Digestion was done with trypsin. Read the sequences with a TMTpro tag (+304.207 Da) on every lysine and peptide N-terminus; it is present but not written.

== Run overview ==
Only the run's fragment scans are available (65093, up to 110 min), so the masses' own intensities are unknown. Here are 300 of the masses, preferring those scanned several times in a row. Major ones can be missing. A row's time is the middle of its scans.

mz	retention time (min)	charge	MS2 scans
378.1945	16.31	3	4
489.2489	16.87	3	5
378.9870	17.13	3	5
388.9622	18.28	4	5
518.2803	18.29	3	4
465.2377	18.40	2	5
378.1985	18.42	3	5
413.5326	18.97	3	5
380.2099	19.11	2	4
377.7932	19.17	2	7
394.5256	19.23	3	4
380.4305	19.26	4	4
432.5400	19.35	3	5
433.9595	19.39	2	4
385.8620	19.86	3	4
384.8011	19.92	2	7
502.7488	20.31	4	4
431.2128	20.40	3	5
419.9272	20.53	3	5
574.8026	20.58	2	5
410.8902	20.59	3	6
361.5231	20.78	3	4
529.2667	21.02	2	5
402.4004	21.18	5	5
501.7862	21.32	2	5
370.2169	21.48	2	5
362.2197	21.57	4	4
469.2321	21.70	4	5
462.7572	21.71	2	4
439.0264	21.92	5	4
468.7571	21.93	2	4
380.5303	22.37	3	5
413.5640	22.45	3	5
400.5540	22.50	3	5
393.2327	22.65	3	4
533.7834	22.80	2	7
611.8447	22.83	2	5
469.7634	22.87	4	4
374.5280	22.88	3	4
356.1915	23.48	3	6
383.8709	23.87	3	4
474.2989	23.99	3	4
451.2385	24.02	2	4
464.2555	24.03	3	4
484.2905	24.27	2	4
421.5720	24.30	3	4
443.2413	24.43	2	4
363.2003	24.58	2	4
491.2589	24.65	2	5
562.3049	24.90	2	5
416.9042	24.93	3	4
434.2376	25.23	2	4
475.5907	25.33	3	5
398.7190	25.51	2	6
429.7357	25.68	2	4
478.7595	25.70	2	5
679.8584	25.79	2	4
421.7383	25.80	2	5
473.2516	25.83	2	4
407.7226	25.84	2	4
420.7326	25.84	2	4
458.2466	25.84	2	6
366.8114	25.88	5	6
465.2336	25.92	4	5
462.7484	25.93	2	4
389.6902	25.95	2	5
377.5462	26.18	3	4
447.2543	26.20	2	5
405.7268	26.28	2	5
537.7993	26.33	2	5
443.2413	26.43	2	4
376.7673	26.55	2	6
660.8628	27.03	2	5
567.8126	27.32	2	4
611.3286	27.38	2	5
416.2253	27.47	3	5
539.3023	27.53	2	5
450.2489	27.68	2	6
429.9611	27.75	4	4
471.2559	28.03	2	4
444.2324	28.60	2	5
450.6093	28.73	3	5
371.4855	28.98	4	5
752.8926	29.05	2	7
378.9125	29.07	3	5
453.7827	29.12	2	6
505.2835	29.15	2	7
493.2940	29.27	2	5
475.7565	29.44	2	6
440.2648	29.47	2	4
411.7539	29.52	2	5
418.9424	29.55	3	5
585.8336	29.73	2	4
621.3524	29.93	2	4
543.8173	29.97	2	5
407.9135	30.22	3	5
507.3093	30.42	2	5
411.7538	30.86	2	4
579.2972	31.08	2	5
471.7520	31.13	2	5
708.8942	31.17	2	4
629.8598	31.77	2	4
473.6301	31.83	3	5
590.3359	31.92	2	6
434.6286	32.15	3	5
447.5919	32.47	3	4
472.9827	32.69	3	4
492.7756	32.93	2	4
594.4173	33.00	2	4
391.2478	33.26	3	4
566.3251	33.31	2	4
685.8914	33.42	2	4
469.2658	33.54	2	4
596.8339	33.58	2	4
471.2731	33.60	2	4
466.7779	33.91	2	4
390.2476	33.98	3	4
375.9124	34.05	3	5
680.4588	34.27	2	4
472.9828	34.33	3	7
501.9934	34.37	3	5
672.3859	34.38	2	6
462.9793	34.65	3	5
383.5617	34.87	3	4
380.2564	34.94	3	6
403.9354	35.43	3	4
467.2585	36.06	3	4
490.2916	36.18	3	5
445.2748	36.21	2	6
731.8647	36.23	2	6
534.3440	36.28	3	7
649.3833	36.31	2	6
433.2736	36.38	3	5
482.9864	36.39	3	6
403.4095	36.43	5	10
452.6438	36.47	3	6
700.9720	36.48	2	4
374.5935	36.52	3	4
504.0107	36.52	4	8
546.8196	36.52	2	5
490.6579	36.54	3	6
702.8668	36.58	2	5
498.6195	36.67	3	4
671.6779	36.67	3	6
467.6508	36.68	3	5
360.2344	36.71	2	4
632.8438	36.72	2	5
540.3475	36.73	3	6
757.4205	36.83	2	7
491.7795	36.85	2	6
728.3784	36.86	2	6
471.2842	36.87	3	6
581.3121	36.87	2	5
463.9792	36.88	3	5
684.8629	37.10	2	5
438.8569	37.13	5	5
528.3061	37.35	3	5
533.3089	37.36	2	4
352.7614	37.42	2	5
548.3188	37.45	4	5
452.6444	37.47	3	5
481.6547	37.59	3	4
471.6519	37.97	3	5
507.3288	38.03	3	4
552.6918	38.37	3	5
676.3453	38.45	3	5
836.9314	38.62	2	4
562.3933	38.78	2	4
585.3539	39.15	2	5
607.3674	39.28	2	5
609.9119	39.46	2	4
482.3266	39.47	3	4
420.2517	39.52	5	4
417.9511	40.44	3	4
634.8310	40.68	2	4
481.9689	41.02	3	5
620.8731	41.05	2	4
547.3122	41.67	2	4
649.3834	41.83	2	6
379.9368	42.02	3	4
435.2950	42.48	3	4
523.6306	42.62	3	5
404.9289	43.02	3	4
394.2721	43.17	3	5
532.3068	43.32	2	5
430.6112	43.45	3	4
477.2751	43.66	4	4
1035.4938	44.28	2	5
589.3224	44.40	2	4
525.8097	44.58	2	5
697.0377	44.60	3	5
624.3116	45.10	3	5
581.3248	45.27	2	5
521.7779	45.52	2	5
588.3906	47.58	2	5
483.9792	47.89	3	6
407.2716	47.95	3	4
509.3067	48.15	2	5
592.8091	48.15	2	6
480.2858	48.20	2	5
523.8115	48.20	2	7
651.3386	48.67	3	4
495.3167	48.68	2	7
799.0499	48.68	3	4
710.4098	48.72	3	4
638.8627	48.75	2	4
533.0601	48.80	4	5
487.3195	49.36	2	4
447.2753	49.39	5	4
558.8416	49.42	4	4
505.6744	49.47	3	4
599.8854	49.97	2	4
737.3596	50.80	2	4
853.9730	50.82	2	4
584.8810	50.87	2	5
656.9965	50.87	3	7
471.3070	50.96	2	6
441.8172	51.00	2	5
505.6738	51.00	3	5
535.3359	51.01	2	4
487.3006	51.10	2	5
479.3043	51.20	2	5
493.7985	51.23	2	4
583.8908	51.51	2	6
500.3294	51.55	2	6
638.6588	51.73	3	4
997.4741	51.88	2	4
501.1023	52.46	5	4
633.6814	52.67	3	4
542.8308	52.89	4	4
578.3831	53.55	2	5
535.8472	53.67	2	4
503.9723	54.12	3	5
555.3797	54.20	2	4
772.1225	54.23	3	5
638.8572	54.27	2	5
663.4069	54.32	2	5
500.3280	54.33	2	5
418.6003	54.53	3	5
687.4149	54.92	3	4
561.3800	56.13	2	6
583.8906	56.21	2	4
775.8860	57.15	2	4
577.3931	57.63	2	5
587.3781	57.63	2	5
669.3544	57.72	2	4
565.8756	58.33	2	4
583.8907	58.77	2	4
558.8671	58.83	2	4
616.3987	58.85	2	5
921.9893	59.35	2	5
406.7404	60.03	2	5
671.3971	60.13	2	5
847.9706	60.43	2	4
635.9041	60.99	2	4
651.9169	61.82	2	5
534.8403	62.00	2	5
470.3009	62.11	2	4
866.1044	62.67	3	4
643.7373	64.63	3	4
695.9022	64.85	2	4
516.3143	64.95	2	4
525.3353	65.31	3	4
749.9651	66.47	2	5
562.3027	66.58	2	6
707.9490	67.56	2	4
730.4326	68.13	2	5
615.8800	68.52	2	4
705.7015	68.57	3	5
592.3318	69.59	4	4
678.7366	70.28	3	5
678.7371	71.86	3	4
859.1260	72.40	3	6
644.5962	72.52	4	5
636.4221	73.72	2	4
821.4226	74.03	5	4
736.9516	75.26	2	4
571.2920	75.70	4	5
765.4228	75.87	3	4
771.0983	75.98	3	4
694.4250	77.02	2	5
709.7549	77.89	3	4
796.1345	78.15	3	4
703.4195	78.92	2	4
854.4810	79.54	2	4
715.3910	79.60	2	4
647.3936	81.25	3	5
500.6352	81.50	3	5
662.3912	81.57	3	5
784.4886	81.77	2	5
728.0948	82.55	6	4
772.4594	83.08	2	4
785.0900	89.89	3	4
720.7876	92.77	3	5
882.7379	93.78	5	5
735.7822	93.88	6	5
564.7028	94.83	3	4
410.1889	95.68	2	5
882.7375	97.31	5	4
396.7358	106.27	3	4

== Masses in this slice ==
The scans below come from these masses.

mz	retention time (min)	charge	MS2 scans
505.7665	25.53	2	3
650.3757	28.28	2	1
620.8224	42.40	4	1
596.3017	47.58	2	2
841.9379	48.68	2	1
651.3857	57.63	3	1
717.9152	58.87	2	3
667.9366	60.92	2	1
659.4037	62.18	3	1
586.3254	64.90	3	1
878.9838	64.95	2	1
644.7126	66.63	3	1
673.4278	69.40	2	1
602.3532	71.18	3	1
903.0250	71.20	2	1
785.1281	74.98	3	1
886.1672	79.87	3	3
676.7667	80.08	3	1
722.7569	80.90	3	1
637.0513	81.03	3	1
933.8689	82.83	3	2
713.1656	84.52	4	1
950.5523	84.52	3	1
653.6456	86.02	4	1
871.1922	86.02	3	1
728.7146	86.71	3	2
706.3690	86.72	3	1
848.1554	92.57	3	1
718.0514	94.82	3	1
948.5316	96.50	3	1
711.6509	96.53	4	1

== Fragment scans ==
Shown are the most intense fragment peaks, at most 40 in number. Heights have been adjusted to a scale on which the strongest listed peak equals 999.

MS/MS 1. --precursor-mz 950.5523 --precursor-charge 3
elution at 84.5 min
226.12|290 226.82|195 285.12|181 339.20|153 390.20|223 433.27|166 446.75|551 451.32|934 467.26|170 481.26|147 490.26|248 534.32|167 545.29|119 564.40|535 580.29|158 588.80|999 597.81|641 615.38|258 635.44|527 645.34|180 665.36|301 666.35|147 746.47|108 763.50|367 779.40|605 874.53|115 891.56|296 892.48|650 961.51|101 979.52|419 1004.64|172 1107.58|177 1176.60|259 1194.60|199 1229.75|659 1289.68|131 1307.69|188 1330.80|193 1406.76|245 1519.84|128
Best candidate: QTMNLSQSLVITPQLQQAIK, probability 99%
Fragment matches: 226.12 int PQ, 339.20 int PQL, 433.27 b1, 451.32 y1, 467.26 int PQLQ, 534.32 b2, 564.40 y2, 615.38 y8++, 635.44 y3, 665.36 b3, 666.35 int PQLQQA, 746.47 y4-NH3, 763.50 y4, 779.40 b4, 874.53 y5-NH3, 891.56 y5, 892.48 b5, 961.51 b6-H2O, 979.52 b6, 1004.64 y6, 1107.58 b7, 1176.60 b8-H2O, 1194.60 b8, 1229.75 y8, 1289.68 b9-H2O, 1307.69 b9, 1330.80 y9, 1406.76 b10, 1519.84 b11

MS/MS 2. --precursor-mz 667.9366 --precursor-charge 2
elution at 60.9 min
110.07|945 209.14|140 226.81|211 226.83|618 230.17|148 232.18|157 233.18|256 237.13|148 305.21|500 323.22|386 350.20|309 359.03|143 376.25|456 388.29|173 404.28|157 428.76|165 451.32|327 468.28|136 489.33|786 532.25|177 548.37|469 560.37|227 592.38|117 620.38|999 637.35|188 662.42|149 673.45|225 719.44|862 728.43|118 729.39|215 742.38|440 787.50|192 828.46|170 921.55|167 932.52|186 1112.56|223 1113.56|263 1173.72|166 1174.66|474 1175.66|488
Best candidate: ALALNPK, probability 99%
Fragment matches: 305.21 intact tag, 376.25 b1, 451.32 y1, 489.33 b2, 548.37 y2, 560.37 b3, 662.42 y3, 673.45 b4, 787.50 b5

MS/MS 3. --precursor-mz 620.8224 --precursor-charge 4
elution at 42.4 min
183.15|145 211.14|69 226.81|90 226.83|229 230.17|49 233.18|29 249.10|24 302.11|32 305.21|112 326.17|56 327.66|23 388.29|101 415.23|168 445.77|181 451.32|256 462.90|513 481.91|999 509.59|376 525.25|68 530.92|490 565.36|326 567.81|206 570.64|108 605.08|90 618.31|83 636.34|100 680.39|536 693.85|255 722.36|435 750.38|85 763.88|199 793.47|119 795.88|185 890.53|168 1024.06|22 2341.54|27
Best candidate: GDRTEIGTHDGM[+15.9949]PLDNK, probability 99%
Fragment matches: 183.15 int PL-CO, 211.14 int PL, 305.21 intact tag, 326.17 int PLD, 445.77 y5++, 451.32 y1, 462.90 b10+++, 481.91 b11+++, 530.92 b12+++, 565.36 y2, 567.81 b8++, 636.34 b9++, 680.39 y3, 693.85 b10++, 722.36 b11++, 793.47 y4, 795.88 b12++, 890.53 y5

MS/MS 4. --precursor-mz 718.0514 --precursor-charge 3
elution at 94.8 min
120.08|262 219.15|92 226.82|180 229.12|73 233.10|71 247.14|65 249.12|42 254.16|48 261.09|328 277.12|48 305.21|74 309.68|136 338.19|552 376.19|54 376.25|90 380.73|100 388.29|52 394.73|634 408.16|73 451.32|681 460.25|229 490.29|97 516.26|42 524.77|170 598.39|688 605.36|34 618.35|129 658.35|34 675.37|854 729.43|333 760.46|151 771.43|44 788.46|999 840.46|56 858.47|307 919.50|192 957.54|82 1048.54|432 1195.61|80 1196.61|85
Best candidate: ANQGIMEFVEMFK, probability 99%
Fragment matches: 120.08 imm(F), 219.15 int FV-CO, 229.12 int VE, 233.10 int ME-CO, 247.14 int FV, 249.12 int EF-CO, 261.09 int ME, 277.12 int EF, 305.21 intact tag, 376.19 int EFV, 376.25 b1, 408.16 int MEF, 451.32 y1, 490.29 b2, 598.39 y2, 618.35 b3, 658.35 b4-NH3, 675.37 b4, 729.43 y3, 760.46 a5, 771.43 b5-NH3, 788.46 b5, 840.46 y4-H2O, 858.47 y4, 919.50 b6, 957.54 y5, 1048.54 b7, 1195.61 b8, 1196.61 b8 iso1

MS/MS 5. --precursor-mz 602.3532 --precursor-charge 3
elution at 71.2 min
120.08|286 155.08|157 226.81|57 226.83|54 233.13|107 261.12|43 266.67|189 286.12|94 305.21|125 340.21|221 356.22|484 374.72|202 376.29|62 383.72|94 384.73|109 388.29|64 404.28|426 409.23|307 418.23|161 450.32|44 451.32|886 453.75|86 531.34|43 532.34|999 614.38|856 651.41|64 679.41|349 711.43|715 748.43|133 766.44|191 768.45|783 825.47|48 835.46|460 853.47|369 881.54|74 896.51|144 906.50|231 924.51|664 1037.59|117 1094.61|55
Best candidate: VQFSSAIGPYK, probability 99%
Fragment matches: 120.08 imm(F), 155.08 int GP, 233.13 int PY-CO, 261.12 int PY, 305.21 intact tag, 356.22 y3++, 376.29 a1, 384.73 y4++, 404.28 b1, 451.32 y1, 532.34 b2, 614.38 y2, 651.41 a3, 679.41 b3, 711.43 y3, 748.43 b4-H2O, 766.44 b4, 768.45 y4, 825.47 a5, 835.46 b5-H2O, 853.47 b5, 881.54 y5, 896.51 a6, 906.50 b6-H2O, 924.51 b6, 1037.59 b7, 1094.61 b8

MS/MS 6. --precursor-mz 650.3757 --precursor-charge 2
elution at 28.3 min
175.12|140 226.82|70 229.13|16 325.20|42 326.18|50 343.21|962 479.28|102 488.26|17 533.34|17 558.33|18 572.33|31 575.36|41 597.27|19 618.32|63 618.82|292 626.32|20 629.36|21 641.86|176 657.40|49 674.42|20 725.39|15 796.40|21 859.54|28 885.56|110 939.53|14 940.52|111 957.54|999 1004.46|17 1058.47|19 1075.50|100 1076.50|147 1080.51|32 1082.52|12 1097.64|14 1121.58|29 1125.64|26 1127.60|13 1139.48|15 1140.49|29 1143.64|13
Best candidate: NRVPADPAR, probability 99%
Fragment matches: 175.12 y1, 229.13 y2-NH3, 325.20 y3-H2O, 326.18 y3-NH3, 343.21 y3, 479.28 b6++, 558.33 b2-NH3, 575.36 b2, 626.32 y6, 641.86 p-NH3++, 657.40 b3-NH3, 674.42 b3, 725.39 y7, 939.53 b6-H2O, 940.52 b6-NH3, 957.54 b6, 1097.64 a8, 1125.64 b8

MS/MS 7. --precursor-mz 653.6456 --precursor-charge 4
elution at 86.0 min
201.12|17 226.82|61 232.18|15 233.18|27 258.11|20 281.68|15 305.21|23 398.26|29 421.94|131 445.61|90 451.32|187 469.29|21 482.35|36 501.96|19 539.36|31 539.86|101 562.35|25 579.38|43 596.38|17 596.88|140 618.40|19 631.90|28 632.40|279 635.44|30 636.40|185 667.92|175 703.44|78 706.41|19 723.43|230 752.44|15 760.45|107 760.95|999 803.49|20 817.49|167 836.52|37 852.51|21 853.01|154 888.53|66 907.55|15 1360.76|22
Best candidate: KLLDNAAADLAAISGQK, probability 99%
Fragment matches: 201.12 int IS, 258.11 int AAD, 281.68 y2-NH3++, 305.21 intact tag, 451.32 y1, 482.35 b3++, 539.86 b4++, 562.35 y2-NH3, 579.38 y2, 596.88 b5++, 632.40 b6++, 636.40 y3, 667.92 b7++, 703.44 b8++, 706.41 y4-NH3, 723.43 y4, 752.44 b9-NH3++, 760.95 b9++, 817.49 b10++, 836.52 y5, 853.01 b11++, 888.53 b12++, 907.55 y6

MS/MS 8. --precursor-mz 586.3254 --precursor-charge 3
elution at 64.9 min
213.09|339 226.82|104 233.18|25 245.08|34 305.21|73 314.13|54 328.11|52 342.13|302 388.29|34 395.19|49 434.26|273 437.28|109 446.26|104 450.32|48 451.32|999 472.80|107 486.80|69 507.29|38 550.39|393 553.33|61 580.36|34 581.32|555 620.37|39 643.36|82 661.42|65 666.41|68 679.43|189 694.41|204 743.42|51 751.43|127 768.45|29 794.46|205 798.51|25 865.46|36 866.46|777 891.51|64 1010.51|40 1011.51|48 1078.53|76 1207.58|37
Best candidate: EFIGDPDEVK, probability 99%
Fragment matches: 213.09 int DP, 245.08 int DE, 305.21 intact tag, 328.11 int DPD, 342.13 int PDE, 434.26 b1, 446.26 y5++, 451.32 y1, 550.39 y2, 553.33 a2, 581.32 b2, 661.42 y3-H2O, 666.41 a3, 679.43 y3, 694.41 b3, 751.43 b4, 794.46 y4, 866.46 b5, 891.51 y5, 1078.53 b7, 1207.58 b8

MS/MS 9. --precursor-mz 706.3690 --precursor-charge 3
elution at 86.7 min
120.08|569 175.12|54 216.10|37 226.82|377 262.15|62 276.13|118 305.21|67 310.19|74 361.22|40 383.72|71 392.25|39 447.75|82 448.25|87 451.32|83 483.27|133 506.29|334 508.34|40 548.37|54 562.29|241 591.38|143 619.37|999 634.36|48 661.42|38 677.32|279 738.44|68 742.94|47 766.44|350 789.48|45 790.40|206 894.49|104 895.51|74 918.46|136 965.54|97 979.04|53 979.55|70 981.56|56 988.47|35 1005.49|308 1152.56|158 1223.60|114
Best candidate: SNLFQAFSQIDNSVSR, probability 99%
Fragment matches: 120.08 imm(F), 175.12 y1, 216.10 int SQ, 262.15 y2, 276.13 int FQ, 305.21 intact tag, 361.22 y3, 392.25 b1, 448.25 y4, 506.29 b2, 562.29 y5, 591.38 a3, 619.37 b3, 677.32 y6, 738.44 a4, 766.44 b4, 790.40 y7, 894.49 b5, 918.46 y8, 965.54 b6, 988.47 y9-NH3, 1005.49 y9, 1152.56 y10, 1223.60 y11

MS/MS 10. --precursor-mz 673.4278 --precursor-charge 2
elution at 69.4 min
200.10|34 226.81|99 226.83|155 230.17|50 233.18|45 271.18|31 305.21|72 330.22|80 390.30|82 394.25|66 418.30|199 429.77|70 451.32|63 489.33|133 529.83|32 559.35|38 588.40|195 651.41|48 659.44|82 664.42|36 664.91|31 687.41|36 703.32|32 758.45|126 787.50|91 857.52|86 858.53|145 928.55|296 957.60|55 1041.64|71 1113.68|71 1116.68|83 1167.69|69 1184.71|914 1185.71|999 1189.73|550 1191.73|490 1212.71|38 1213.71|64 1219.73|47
Best candidate: LAVAQAVTLR, probability 99%
Fragment matches: 271.18 y2-NH3, 305.21 intact tag, 390.30 a1, 418.30 b1, 489.33 b2, 559.35 y5, 588.40 b3, 659.44 b4, 664.42 p-H2O++, 664.91 p-NH3++, 687.41 y6, 758.45 y7, 787.50 b5, 857.52 y8, 858.53 b6, 928.55 y9, 957.60 b7

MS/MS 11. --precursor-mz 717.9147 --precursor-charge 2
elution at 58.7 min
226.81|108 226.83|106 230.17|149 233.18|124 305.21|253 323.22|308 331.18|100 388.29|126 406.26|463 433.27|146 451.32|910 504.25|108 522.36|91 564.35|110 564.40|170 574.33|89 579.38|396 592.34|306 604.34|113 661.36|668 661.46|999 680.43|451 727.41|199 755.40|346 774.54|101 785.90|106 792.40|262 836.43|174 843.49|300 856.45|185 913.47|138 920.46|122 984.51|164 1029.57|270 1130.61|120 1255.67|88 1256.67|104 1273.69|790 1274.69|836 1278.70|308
Best candidate: TWYTGAK, probability 99%
Fragment matches: 305.21 intact tag, 406.26 b1, 451.32 y1, 522.36 y2, 564.35 a2, 574.33 b2-H2O, 579.38 y3, 592.34 b2, 680.43 y4, 727.41 a3, 755.40 b3, 843.49 y5, 856.45 b4, 913.47 b5, 984.51 b6, 1029.57 y6

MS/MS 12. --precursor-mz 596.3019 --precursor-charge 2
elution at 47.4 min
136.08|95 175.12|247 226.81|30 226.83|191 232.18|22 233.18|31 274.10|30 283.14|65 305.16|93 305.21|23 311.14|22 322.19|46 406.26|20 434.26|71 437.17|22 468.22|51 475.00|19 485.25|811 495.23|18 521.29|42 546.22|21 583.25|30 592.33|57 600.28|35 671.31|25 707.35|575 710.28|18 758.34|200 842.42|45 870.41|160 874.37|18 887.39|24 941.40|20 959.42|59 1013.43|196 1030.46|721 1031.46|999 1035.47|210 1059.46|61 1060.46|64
Best candidate: ESADYFR, probability 99%
Fragment matches: 136.08 imm(Y), 175.12 y1, 274.10 int SAD, 283.14 int YF-CO, 305.16 y2-NH3, 305.21 intact tag, 311.14 int YF, 322.19 y2, 406.26 a1, 434.26 b1, 437.17 int SADY, 468.22 y3-NH3, 485.25 y3, 521.29 b2, 583.25 y4-NH3, 592.33 b3, 600.28 y4, 671.31 y5, 707.35 b4, 758.34 y6, 842.42 a5, 870.41 b5

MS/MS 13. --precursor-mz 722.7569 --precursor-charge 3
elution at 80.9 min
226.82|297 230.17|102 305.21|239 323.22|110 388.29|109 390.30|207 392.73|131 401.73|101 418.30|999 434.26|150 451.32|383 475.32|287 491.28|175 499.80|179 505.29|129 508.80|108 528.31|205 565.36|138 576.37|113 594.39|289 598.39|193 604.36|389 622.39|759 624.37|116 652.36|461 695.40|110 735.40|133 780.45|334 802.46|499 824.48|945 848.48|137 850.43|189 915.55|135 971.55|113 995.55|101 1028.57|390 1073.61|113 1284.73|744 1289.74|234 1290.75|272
Best candidate: IPATDLTGLSLGTGNK, probability 99%
Fragment matches: 305.21 intact tag, 390.30 a1, 418.30 b1, 451.32 y1, 565.36 y2, 622.39 y3, 780.45 y5, 802.46 b5, 915.55 b6, 1073.61 b8
Probable co-eluting peptide: IGFPEFK, charge 2, m/z 723.43; its peaks: 475.32 b2, 598.39 y2, 824.48 y4, 848.48 b5, 971.55 y5, 995.55 b6, 1028.57 y6

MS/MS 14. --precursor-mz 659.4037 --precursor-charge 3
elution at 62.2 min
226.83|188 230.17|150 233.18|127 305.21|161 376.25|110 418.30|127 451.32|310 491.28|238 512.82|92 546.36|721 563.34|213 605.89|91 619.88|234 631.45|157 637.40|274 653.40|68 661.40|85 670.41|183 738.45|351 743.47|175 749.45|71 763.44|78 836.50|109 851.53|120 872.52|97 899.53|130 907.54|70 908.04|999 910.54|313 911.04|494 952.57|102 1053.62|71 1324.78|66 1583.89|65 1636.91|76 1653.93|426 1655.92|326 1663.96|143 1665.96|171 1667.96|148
Best candidate: ADKTTLTWK, probability 99%
Fragment matches: 305.21 intact tag, 376.25 b1, 451.32 y1, 491.28 b2, 512.82 b4++, 563.34 b5++, 619.88 b6++, 637.40 y2, 653.40 p-H2O+++, 661.40 b7-H2O++, 670.41 b7++, 738.45 y3, 743.47 y7++, 763.44 b8++, 851.53 y4, 952.57 y5, 1053.62 y6

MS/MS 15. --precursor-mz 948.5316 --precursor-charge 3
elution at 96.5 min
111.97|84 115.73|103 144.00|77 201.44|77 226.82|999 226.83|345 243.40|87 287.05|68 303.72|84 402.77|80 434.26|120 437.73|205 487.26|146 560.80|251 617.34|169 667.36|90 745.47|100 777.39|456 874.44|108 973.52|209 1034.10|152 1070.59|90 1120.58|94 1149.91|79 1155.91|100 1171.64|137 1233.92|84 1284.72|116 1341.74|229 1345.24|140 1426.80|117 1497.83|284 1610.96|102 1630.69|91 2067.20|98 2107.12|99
Best candidate: EVEDPVFLIAAAITAYNDRK, probability 99%
Fragment matches: 434.26 b1, 777.39 b4, 874.44 b5, 973.52 b6, 1034.10 y16++, 1070.59 y6, 1120.58 b7, 1171.64 y7, 1284.72 y8, 1426.80 y10, 1497.83 y11, 2067.20 y16

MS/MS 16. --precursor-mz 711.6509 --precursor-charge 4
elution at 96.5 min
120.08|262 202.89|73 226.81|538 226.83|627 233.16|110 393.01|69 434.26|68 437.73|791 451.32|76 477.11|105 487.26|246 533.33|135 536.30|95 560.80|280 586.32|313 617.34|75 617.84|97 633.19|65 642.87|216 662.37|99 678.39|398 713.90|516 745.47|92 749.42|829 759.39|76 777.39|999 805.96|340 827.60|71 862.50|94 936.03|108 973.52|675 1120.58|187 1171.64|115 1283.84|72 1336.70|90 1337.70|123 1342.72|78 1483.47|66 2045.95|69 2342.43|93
Same neutral mass as scan 15, in a different charge state and at about the same time. The peaks in common include scan 15's b1, b4, b6, b7 and y7.
Best candidate: EVEDPVFLIAAAITAYNDRK, probability 99%
Fragment matches: 120.08 imm(F), 434.26 b1, 451.32 y1, 533.33 b2, 586.32 y7++, 642.87 y8++, 662.37 b3, 678.39 y9++, 713.90 y10++, 749.42 y11++, 759.39 b4-H2O, 777.39 b4, 805.96 y12++, 862.50 y13++, 936.03 y14++, 973.52 b6, 1120.58 b7, 1171.64 y7

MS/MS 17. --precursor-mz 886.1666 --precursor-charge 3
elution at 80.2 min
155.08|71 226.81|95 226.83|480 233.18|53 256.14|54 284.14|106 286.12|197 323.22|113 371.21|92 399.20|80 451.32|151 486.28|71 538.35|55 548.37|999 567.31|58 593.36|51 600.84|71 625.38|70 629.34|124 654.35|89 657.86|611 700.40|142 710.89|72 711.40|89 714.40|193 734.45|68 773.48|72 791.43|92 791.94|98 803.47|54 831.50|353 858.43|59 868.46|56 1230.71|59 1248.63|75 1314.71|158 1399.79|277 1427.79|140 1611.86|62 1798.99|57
Best candidate: RAEAAPAATGGGIPGMLPWPK, probability 99%
Fragment matches: 155.08 int PG, 256.14 int PW-CO, 284.14 int PW, 286.12 int PGM, 399.20 int IPGM, 451.32 y1, 486.28 b7++, 548.37 y2, 600.84 b10++, 629.34 b11++, 657.86 b12++, 700.40 y10++, 714.40 b13++, 734.45 y3, 791.43 b15++, 791.94 b15++ iso1, 803.47 b5, 831.50 y4, 1314.71 b12, 1399.79 y10, 1427.79 b13

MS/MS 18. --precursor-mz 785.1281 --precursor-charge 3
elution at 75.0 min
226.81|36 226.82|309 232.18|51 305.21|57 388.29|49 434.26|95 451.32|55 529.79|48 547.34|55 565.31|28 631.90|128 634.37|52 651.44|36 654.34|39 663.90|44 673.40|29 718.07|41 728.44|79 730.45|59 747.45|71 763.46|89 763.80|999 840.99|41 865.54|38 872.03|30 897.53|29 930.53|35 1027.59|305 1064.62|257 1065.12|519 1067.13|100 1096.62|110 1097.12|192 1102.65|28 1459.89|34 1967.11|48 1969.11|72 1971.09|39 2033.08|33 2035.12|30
Best candidate: EISLM[+15.9949]KPGSLLINASR, probability 99%
Fragment matches: 305.21 intact tag, 434.26 b1, 547.34 b2, 634.37 b3, 663.90 b6++, 673.40 y6, 730.45 y11++, 747.45 b4, 763.80 p-CH4SO+++, 840.99 b10++, 897.53 b11++, 930.53 y9, 1027.59 y10, 1459.89 y11

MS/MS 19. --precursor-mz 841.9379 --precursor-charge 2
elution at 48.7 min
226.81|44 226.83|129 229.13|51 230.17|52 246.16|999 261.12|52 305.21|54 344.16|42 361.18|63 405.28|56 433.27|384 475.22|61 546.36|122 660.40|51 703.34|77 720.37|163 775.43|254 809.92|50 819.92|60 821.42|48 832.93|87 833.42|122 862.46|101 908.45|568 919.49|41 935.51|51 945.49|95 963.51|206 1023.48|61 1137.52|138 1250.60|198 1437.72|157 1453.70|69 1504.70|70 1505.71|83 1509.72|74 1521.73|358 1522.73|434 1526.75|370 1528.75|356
Best candidate: QINDSTPYVDAR, probability 99%
Fragment matches: 229.13 y2-NH3, 246.16 y2, 261.12 int PY, 305.21 intact tag, 344.16 y3-NH3, 361.18 y3, 405.28 a1, 433.27 b1, 475.22 int PYVD, 546.36 b2, 660.40 b3, 703.34 y6-NH3, 720.37 y6, 775.43 b4, 821.42 y7, 832.93 p-H2O++, 833.42 p-NH3++, 862.46 b5, 908.45 y8, 945.49 b6-H2O, 963.51 b6, 1023.48 y9, 1137.52 y10, 1250.60 y11, 1437.72 b10

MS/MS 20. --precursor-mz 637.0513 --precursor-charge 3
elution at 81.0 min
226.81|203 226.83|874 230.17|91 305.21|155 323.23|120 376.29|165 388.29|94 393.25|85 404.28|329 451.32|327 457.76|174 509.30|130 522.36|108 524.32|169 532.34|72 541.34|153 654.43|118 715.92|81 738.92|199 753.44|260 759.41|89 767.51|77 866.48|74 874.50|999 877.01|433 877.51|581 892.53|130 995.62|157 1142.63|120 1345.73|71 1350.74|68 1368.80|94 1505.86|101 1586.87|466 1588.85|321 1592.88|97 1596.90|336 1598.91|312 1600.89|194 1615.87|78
Best candidate: VHLLLDEALQK and a sodium ion in place of a proton (+21.982 Da), position not fixed by the fragments, probability 90%
Fragment matches: 305.21 intact tag, 376.29 a1, 404.28 b1, 451.32 y1, 457.76 y5++, 541.34 b2, 654.43 b3, 753.44 y10++, 767.51 b4, 995.62 b6, 1142.63 y7, 1368.80 y9, 1505.86 y10

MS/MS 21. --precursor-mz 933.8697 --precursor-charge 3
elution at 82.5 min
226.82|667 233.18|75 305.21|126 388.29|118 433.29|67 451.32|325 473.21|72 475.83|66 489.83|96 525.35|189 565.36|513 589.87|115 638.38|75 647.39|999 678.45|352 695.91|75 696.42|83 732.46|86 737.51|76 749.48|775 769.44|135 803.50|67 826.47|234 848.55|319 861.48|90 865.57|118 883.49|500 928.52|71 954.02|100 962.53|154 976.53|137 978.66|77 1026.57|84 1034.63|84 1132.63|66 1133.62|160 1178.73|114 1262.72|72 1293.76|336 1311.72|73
Best candidate: KQLAEDPFNNWVALNK, probability 99%
Fragment matches: 305.21 intact tag, 433.29 b2++, 451.32 y1, 473.21 int PFNN, 489.83 b3++, 525.35 b4++, 565.36 y2, 589.87 b5++, 638.38 b6-H2O++, 647.39 b6++, 678.45 y3, 695.91 b7++, 696.42 b7++ iso1, 732.46 y4-NH3, 737.51 b1, 749.48 y4, 769.44 b8++, 826.47 b9++, 848.55 y5, 865.57 b2, 883.49 b10++, 976.53 b11++, 978.66 b3, 1034.63 y6, 1178.73 b5, 1262.72 y8, 1293.76 b6

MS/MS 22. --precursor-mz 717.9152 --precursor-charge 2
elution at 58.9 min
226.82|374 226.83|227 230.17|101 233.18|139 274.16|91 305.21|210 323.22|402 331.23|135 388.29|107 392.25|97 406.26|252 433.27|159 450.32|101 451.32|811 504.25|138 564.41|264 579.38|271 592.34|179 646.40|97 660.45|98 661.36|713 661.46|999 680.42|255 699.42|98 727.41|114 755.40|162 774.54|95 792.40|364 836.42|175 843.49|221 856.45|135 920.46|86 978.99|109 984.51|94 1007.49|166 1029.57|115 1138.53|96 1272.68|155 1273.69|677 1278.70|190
Same precursor as scan 11 and at about the same time. Recurring here: scan 11's b3, b4, b6, y1, y3, y4, y5 and y6.
Best candidate: TWYTGAK, probability 98%
Fragment matches: 305.21 intact tag, 406.26 b1, 451.32 y1, 579.38 y3, 592.34 b2, 680.42 y4, 727.41 a3, 755.40 b3, 843.49 y5, 856.45 b4, 984.51 b6, 1029.57 y6

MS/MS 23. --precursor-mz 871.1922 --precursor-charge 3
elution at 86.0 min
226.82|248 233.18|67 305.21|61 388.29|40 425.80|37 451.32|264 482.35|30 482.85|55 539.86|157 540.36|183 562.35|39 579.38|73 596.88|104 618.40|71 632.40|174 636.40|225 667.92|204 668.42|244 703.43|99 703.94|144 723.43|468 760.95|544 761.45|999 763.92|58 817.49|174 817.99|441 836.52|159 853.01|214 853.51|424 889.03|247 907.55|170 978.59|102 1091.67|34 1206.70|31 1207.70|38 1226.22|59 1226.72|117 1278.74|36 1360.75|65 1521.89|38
The same neutral mass as scan 7, in a different charge state and at about the same time. Shared peaks include that scan's b10++, b11++, y1, y2, y3, y4, y5 and y6.
Best candidate: KLLDNAAADLAAISGQK, probability 99%
Fragment matches: 305.21 intact tag, 425.80 b2++, 451.32 y1, 482.35 b3++, 539.86 b4++, 540.36 b4++ iso1, 562.35 y2-NH3, 579.38 y2, 596.88 b5++, 632.40 b6++, 636.40 y3, 667.92 b7++, 668.42 b7++ iso1, 703.43 b8++, 703.94 b8++ iso1, 723.43 y4, 760.95 b9++, 761.45 b9++ iso1, 817.49 b10++, 836.52 y5, 853.01 b11++, 853.51 b11++ iso1, 907.55 y6, 978.59 y7, 1091.67 y8, 1206.70 y9, 1207.70 y9 iso1

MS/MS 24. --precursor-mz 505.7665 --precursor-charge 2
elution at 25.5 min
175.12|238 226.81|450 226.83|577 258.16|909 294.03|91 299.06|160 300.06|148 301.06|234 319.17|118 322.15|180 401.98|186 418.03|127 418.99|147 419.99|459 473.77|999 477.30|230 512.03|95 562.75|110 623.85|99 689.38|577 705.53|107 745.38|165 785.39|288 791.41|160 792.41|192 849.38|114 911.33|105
Best candidate: unknown

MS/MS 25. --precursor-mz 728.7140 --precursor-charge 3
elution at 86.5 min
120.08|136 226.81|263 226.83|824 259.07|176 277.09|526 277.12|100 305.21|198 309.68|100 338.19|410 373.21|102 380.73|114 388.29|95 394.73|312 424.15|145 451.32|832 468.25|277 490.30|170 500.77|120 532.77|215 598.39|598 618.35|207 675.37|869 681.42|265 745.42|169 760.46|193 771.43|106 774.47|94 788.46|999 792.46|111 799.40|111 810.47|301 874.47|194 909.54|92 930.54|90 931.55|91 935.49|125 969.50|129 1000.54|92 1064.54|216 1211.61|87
Against scan 4, this peptide measures about 31.99 Da heavier. Recurring here: that scan's b2, b3, b4, b5, y1 and y2.
Best candidate: ANQGIM[+15.9949]EFVEM[+15.9949]FK, probability 99%
Fragment matches: 120.08 imm(F), 259.07 int M[+15.9949]E-H2O, 277.09 int M[+15.9949]E, 277.12 int EF, 305.21 intact tag, 373.21 y3++, 424.15 int M[+15.9949]EF, 451.32 y1, 490.30 b2, 598.39 y2, 618.35 b3, 675.37 b4, 681.42 y3-CH4SO, 745.42 y3, 760.46 a5, 771.43 b5-NH3, 788.46 b5, 810.47 y4-CH4SO, 874.47 y4, 909.54 y5-CH4SO, 935.49 b6, 1000.54 b7-CH4SO, 1064.54 b7, 1211.61 b8

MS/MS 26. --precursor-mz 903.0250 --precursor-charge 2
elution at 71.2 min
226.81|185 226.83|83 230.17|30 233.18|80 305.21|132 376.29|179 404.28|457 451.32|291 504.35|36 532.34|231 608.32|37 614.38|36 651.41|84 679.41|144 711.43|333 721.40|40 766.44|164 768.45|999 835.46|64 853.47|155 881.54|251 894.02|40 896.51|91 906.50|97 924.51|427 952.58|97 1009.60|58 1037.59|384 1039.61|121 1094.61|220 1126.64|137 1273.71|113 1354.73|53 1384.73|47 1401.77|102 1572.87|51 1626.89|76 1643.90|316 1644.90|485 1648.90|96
Same neutral mass as scan 5, at another charge and at about the same time. Shared peaks include scan 5's b6, b7, b8, y1, y2, y3, y4 and y5.
Best candidate: VQFSSAIGPYK, probability 99%
Fragment matches: 305.21 intact tag, 376.29 a1, 404.28 b1, 451.32 y1, 504.35 a2, 532.34 b2, 614.38 y2, 651.41 a3, 679.41 b3, 711.43 y3, 766.44 b4, 768.45 y4, 835.46 b5-H2O, 853.47 b5, 881.54 y5, 894.02 p-H2O++, 896.51 a6, 906.50 b6-H2O, 924.51 b6, 952.58 y6, 1009.60 a7, 1037.59 b7, 1039.61 y7, 1094.61 b8, 1126.64 y8, 1273.71 y9, 1354.73 b10, 1384.73 y10-NH3, 1401.77 y10

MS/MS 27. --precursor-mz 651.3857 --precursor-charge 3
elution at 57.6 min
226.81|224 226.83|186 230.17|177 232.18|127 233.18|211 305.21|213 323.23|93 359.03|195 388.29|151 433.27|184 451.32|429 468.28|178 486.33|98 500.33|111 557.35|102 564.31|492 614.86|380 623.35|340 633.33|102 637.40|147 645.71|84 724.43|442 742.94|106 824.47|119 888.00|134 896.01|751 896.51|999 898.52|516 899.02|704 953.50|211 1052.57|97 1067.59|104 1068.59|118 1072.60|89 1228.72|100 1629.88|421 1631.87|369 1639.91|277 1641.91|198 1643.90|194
Best candidate: YKVNDSWK, probability 99%
Fragment matches: 305.21 intact tag, 451.32 y1, 468.28 b1, 500.33 b3++, 557.35 b4++, 614.86 b5++, 637.40 y2, 645.71 p-NH3+++, 724.43 y3, 742.94 y7++, 953.50 y5, 1052.57 y6, 1228.72 b5

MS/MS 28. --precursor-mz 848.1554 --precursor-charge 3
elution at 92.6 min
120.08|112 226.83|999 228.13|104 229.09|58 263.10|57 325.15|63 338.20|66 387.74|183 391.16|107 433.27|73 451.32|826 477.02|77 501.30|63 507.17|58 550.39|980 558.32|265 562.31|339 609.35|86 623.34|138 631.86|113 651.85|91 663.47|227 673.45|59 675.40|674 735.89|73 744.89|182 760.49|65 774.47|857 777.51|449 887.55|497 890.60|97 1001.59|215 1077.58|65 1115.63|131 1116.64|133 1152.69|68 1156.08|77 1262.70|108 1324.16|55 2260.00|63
Best candidate: QEIVLNNFGADFLNIVK, probability 99%
Fragment matches: 120.08 imm(F), 228.13 int LN, 229.09 int NN, 263.10 int DF, 391.16 int FGAD, 433.27 b1, 451.32 y1, 550.39 y2, 562.31 b2, 663.47 y3, 675.40 b3, 760.49 y4-NH3, 774.47 b4, 777.51 y4, 887.55 b5, 890.60 y5, 1001.59 b6, 1115.63 b7, 1116.64 b7 iso1, 1152.69 y7, 1262.70 b8

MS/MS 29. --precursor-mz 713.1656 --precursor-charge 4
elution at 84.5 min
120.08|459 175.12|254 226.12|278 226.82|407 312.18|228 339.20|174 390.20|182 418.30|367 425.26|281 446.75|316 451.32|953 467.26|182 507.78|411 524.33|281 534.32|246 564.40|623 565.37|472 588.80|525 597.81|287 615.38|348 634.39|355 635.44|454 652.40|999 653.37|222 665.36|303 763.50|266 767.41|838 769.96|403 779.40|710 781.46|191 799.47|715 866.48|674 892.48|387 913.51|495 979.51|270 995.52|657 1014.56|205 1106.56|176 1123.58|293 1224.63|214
The same neutral mass as scan 1, at another charge and at about the same time. The peaks in common include that scan's b4, b5, b6, y1, y2, y3, y4 and y8++.
Best candidate: QTMNLSQSLVITPQLQQAIK, probability 99%
Fragment matches: 339.20 int PQL, 451.32 y1, 467.26 int PQLQ, 534.32 b2, 564.40 y2, 615.38 y8++, 635.44 y3, 665.36 b3, 763.50 y4, 779.40 b4, 892.48 b5, 979.51 b6
Probable co-eluting peptide: LFSFNTQEVNEVLHR, charge 3, m/z 713.05; its peaks: 175.12 y1, 312.18 y2, 425.26 y3, 524.33 y4, 565.37 b2, 652.40 b3, 767.41 y6, 799.47 b4, 866.48 y7, 913.51 b5, 995.52 y8, 1014.56 b6, 1123.58 y9, 1224.63 y10

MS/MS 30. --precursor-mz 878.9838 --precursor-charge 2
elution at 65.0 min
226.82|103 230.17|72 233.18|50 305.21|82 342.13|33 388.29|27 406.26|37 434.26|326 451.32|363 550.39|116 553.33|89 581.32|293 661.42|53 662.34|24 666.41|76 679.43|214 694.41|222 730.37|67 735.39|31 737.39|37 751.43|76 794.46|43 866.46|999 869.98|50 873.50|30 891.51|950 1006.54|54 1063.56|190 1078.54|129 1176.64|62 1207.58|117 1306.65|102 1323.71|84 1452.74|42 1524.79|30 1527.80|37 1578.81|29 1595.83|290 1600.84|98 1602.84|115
The same neutral mass as scan 8, in a different charge state and at about the same time. Shared peaks include that scan's b5, b7, b8, y1, y2, y3, y4 and y5.
Best candidate: EFIGDPDEVK, probability 99%
Fragment matches: 305.21 intact tag, 342.13 int PDE, 406.26 a1, 434.26 b1, 451.32 y1, 550.39 y2, 553.33 a2, 581.32 b2, 661.42 y3-H2O, 666.41 a3, 679.43 y3, 694.41 b3, 751.43 b4, 794.46 y4, 866.46 b5, 869.98 p-H2O++, 873.50 y5-H2O, 891.51 y5, 1006.54 y6, 1063.56 y7, 1078.54 b7, 1176.64 y8, 1207.58 b8, 1306.65 b9, 1323.71 y9

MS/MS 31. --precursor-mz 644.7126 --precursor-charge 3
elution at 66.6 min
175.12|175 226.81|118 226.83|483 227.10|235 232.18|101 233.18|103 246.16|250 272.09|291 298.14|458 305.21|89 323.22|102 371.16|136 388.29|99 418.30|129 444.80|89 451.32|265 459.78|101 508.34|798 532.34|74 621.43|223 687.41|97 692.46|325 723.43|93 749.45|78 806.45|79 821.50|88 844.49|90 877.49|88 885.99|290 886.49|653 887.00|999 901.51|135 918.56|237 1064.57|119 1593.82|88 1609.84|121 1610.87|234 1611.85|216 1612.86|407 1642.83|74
Best candidate: MKYQLTALEAR, probability 90%
Fragment matches: 175.12 y1, 246.16 y2, 305.21 intact tag, 687.41 b6++, 901.51 y8, 1064.57 y9

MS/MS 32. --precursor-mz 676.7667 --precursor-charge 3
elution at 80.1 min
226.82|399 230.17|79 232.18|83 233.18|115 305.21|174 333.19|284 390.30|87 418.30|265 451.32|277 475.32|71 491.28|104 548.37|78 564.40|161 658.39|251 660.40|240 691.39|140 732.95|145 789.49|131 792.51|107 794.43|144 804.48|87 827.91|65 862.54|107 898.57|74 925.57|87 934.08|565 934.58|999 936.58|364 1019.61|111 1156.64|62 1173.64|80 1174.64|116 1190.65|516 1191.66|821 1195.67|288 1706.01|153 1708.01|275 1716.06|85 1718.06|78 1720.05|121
Best candidate: GEVTIKDLLK, probability 90%
Fragment matches: 305.21 intact tag, 451.32 y1, 491.28 b2, 564.40 y2, 691.39 b4, 732.95 b8++, 789.49 b9++, 792.51 y4, 804.48 b5

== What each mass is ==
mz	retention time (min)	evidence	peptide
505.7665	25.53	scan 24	unlabelled
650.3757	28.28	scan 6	NRVPADPAR
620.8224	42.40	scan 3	GDRTEIGTHDGM[+15.9949]PLDNK
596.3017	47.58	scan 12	ESADYFR
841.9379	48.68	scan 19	QINDSTPYVDAR
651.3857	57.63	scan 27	YKVNDSWK
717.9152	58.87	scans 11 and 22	TWYTGAK
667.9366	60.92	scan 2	ALALNPK
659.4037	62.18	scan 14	ADKTTLTWK
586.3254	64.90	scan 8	EFIGDPDEVK
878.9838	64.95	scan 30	EFIGDPDEVK
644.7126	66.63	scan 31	MKYQLTALEAR
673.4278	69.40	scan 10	LAVAQAVTLR
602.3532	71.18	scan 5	VQFSSAIGPYK
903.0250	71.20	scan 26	VQFSSAIGPYK
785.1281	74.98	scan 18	EISLM[+15.9949]KPGSLLINASR
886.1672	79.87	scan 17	RAEAAPAATGGGIPGMLPWPK
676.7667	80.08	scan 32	GEVTIKDLLK
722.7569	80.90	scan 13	IPATDLTGLSLGTGNK
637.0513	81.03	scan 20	VHLLLDEALQK with a sodium ion in place of a proton (+21.982 Da); the site is not settled
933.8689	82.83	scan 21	KQLAEDPFNNWVALNK
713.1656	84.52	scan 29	QTMNLSQSLVITPQLQQAIK
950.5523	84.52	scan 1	QTMNLSQSLVITPQLQQAIK
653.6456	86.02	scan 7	KLLDNAAADLAAISGQK
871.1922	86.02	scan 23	KLLDNAAADLAAISGQK
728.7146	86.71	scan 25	ANQGIM[+15.9949]EFVEM[+15.9949]FK
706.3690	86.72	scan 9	SNLFQAFSQIDNSVSR
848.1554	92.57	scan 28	QEIVLNNFGADFLNIVK
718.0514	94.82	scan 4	ANQGIMEFVEMFK
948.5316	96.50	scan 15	EVEDPVFLIAAAITAYNDRK
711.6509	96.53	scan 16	EVEDPVFLIAAAITAYNDRK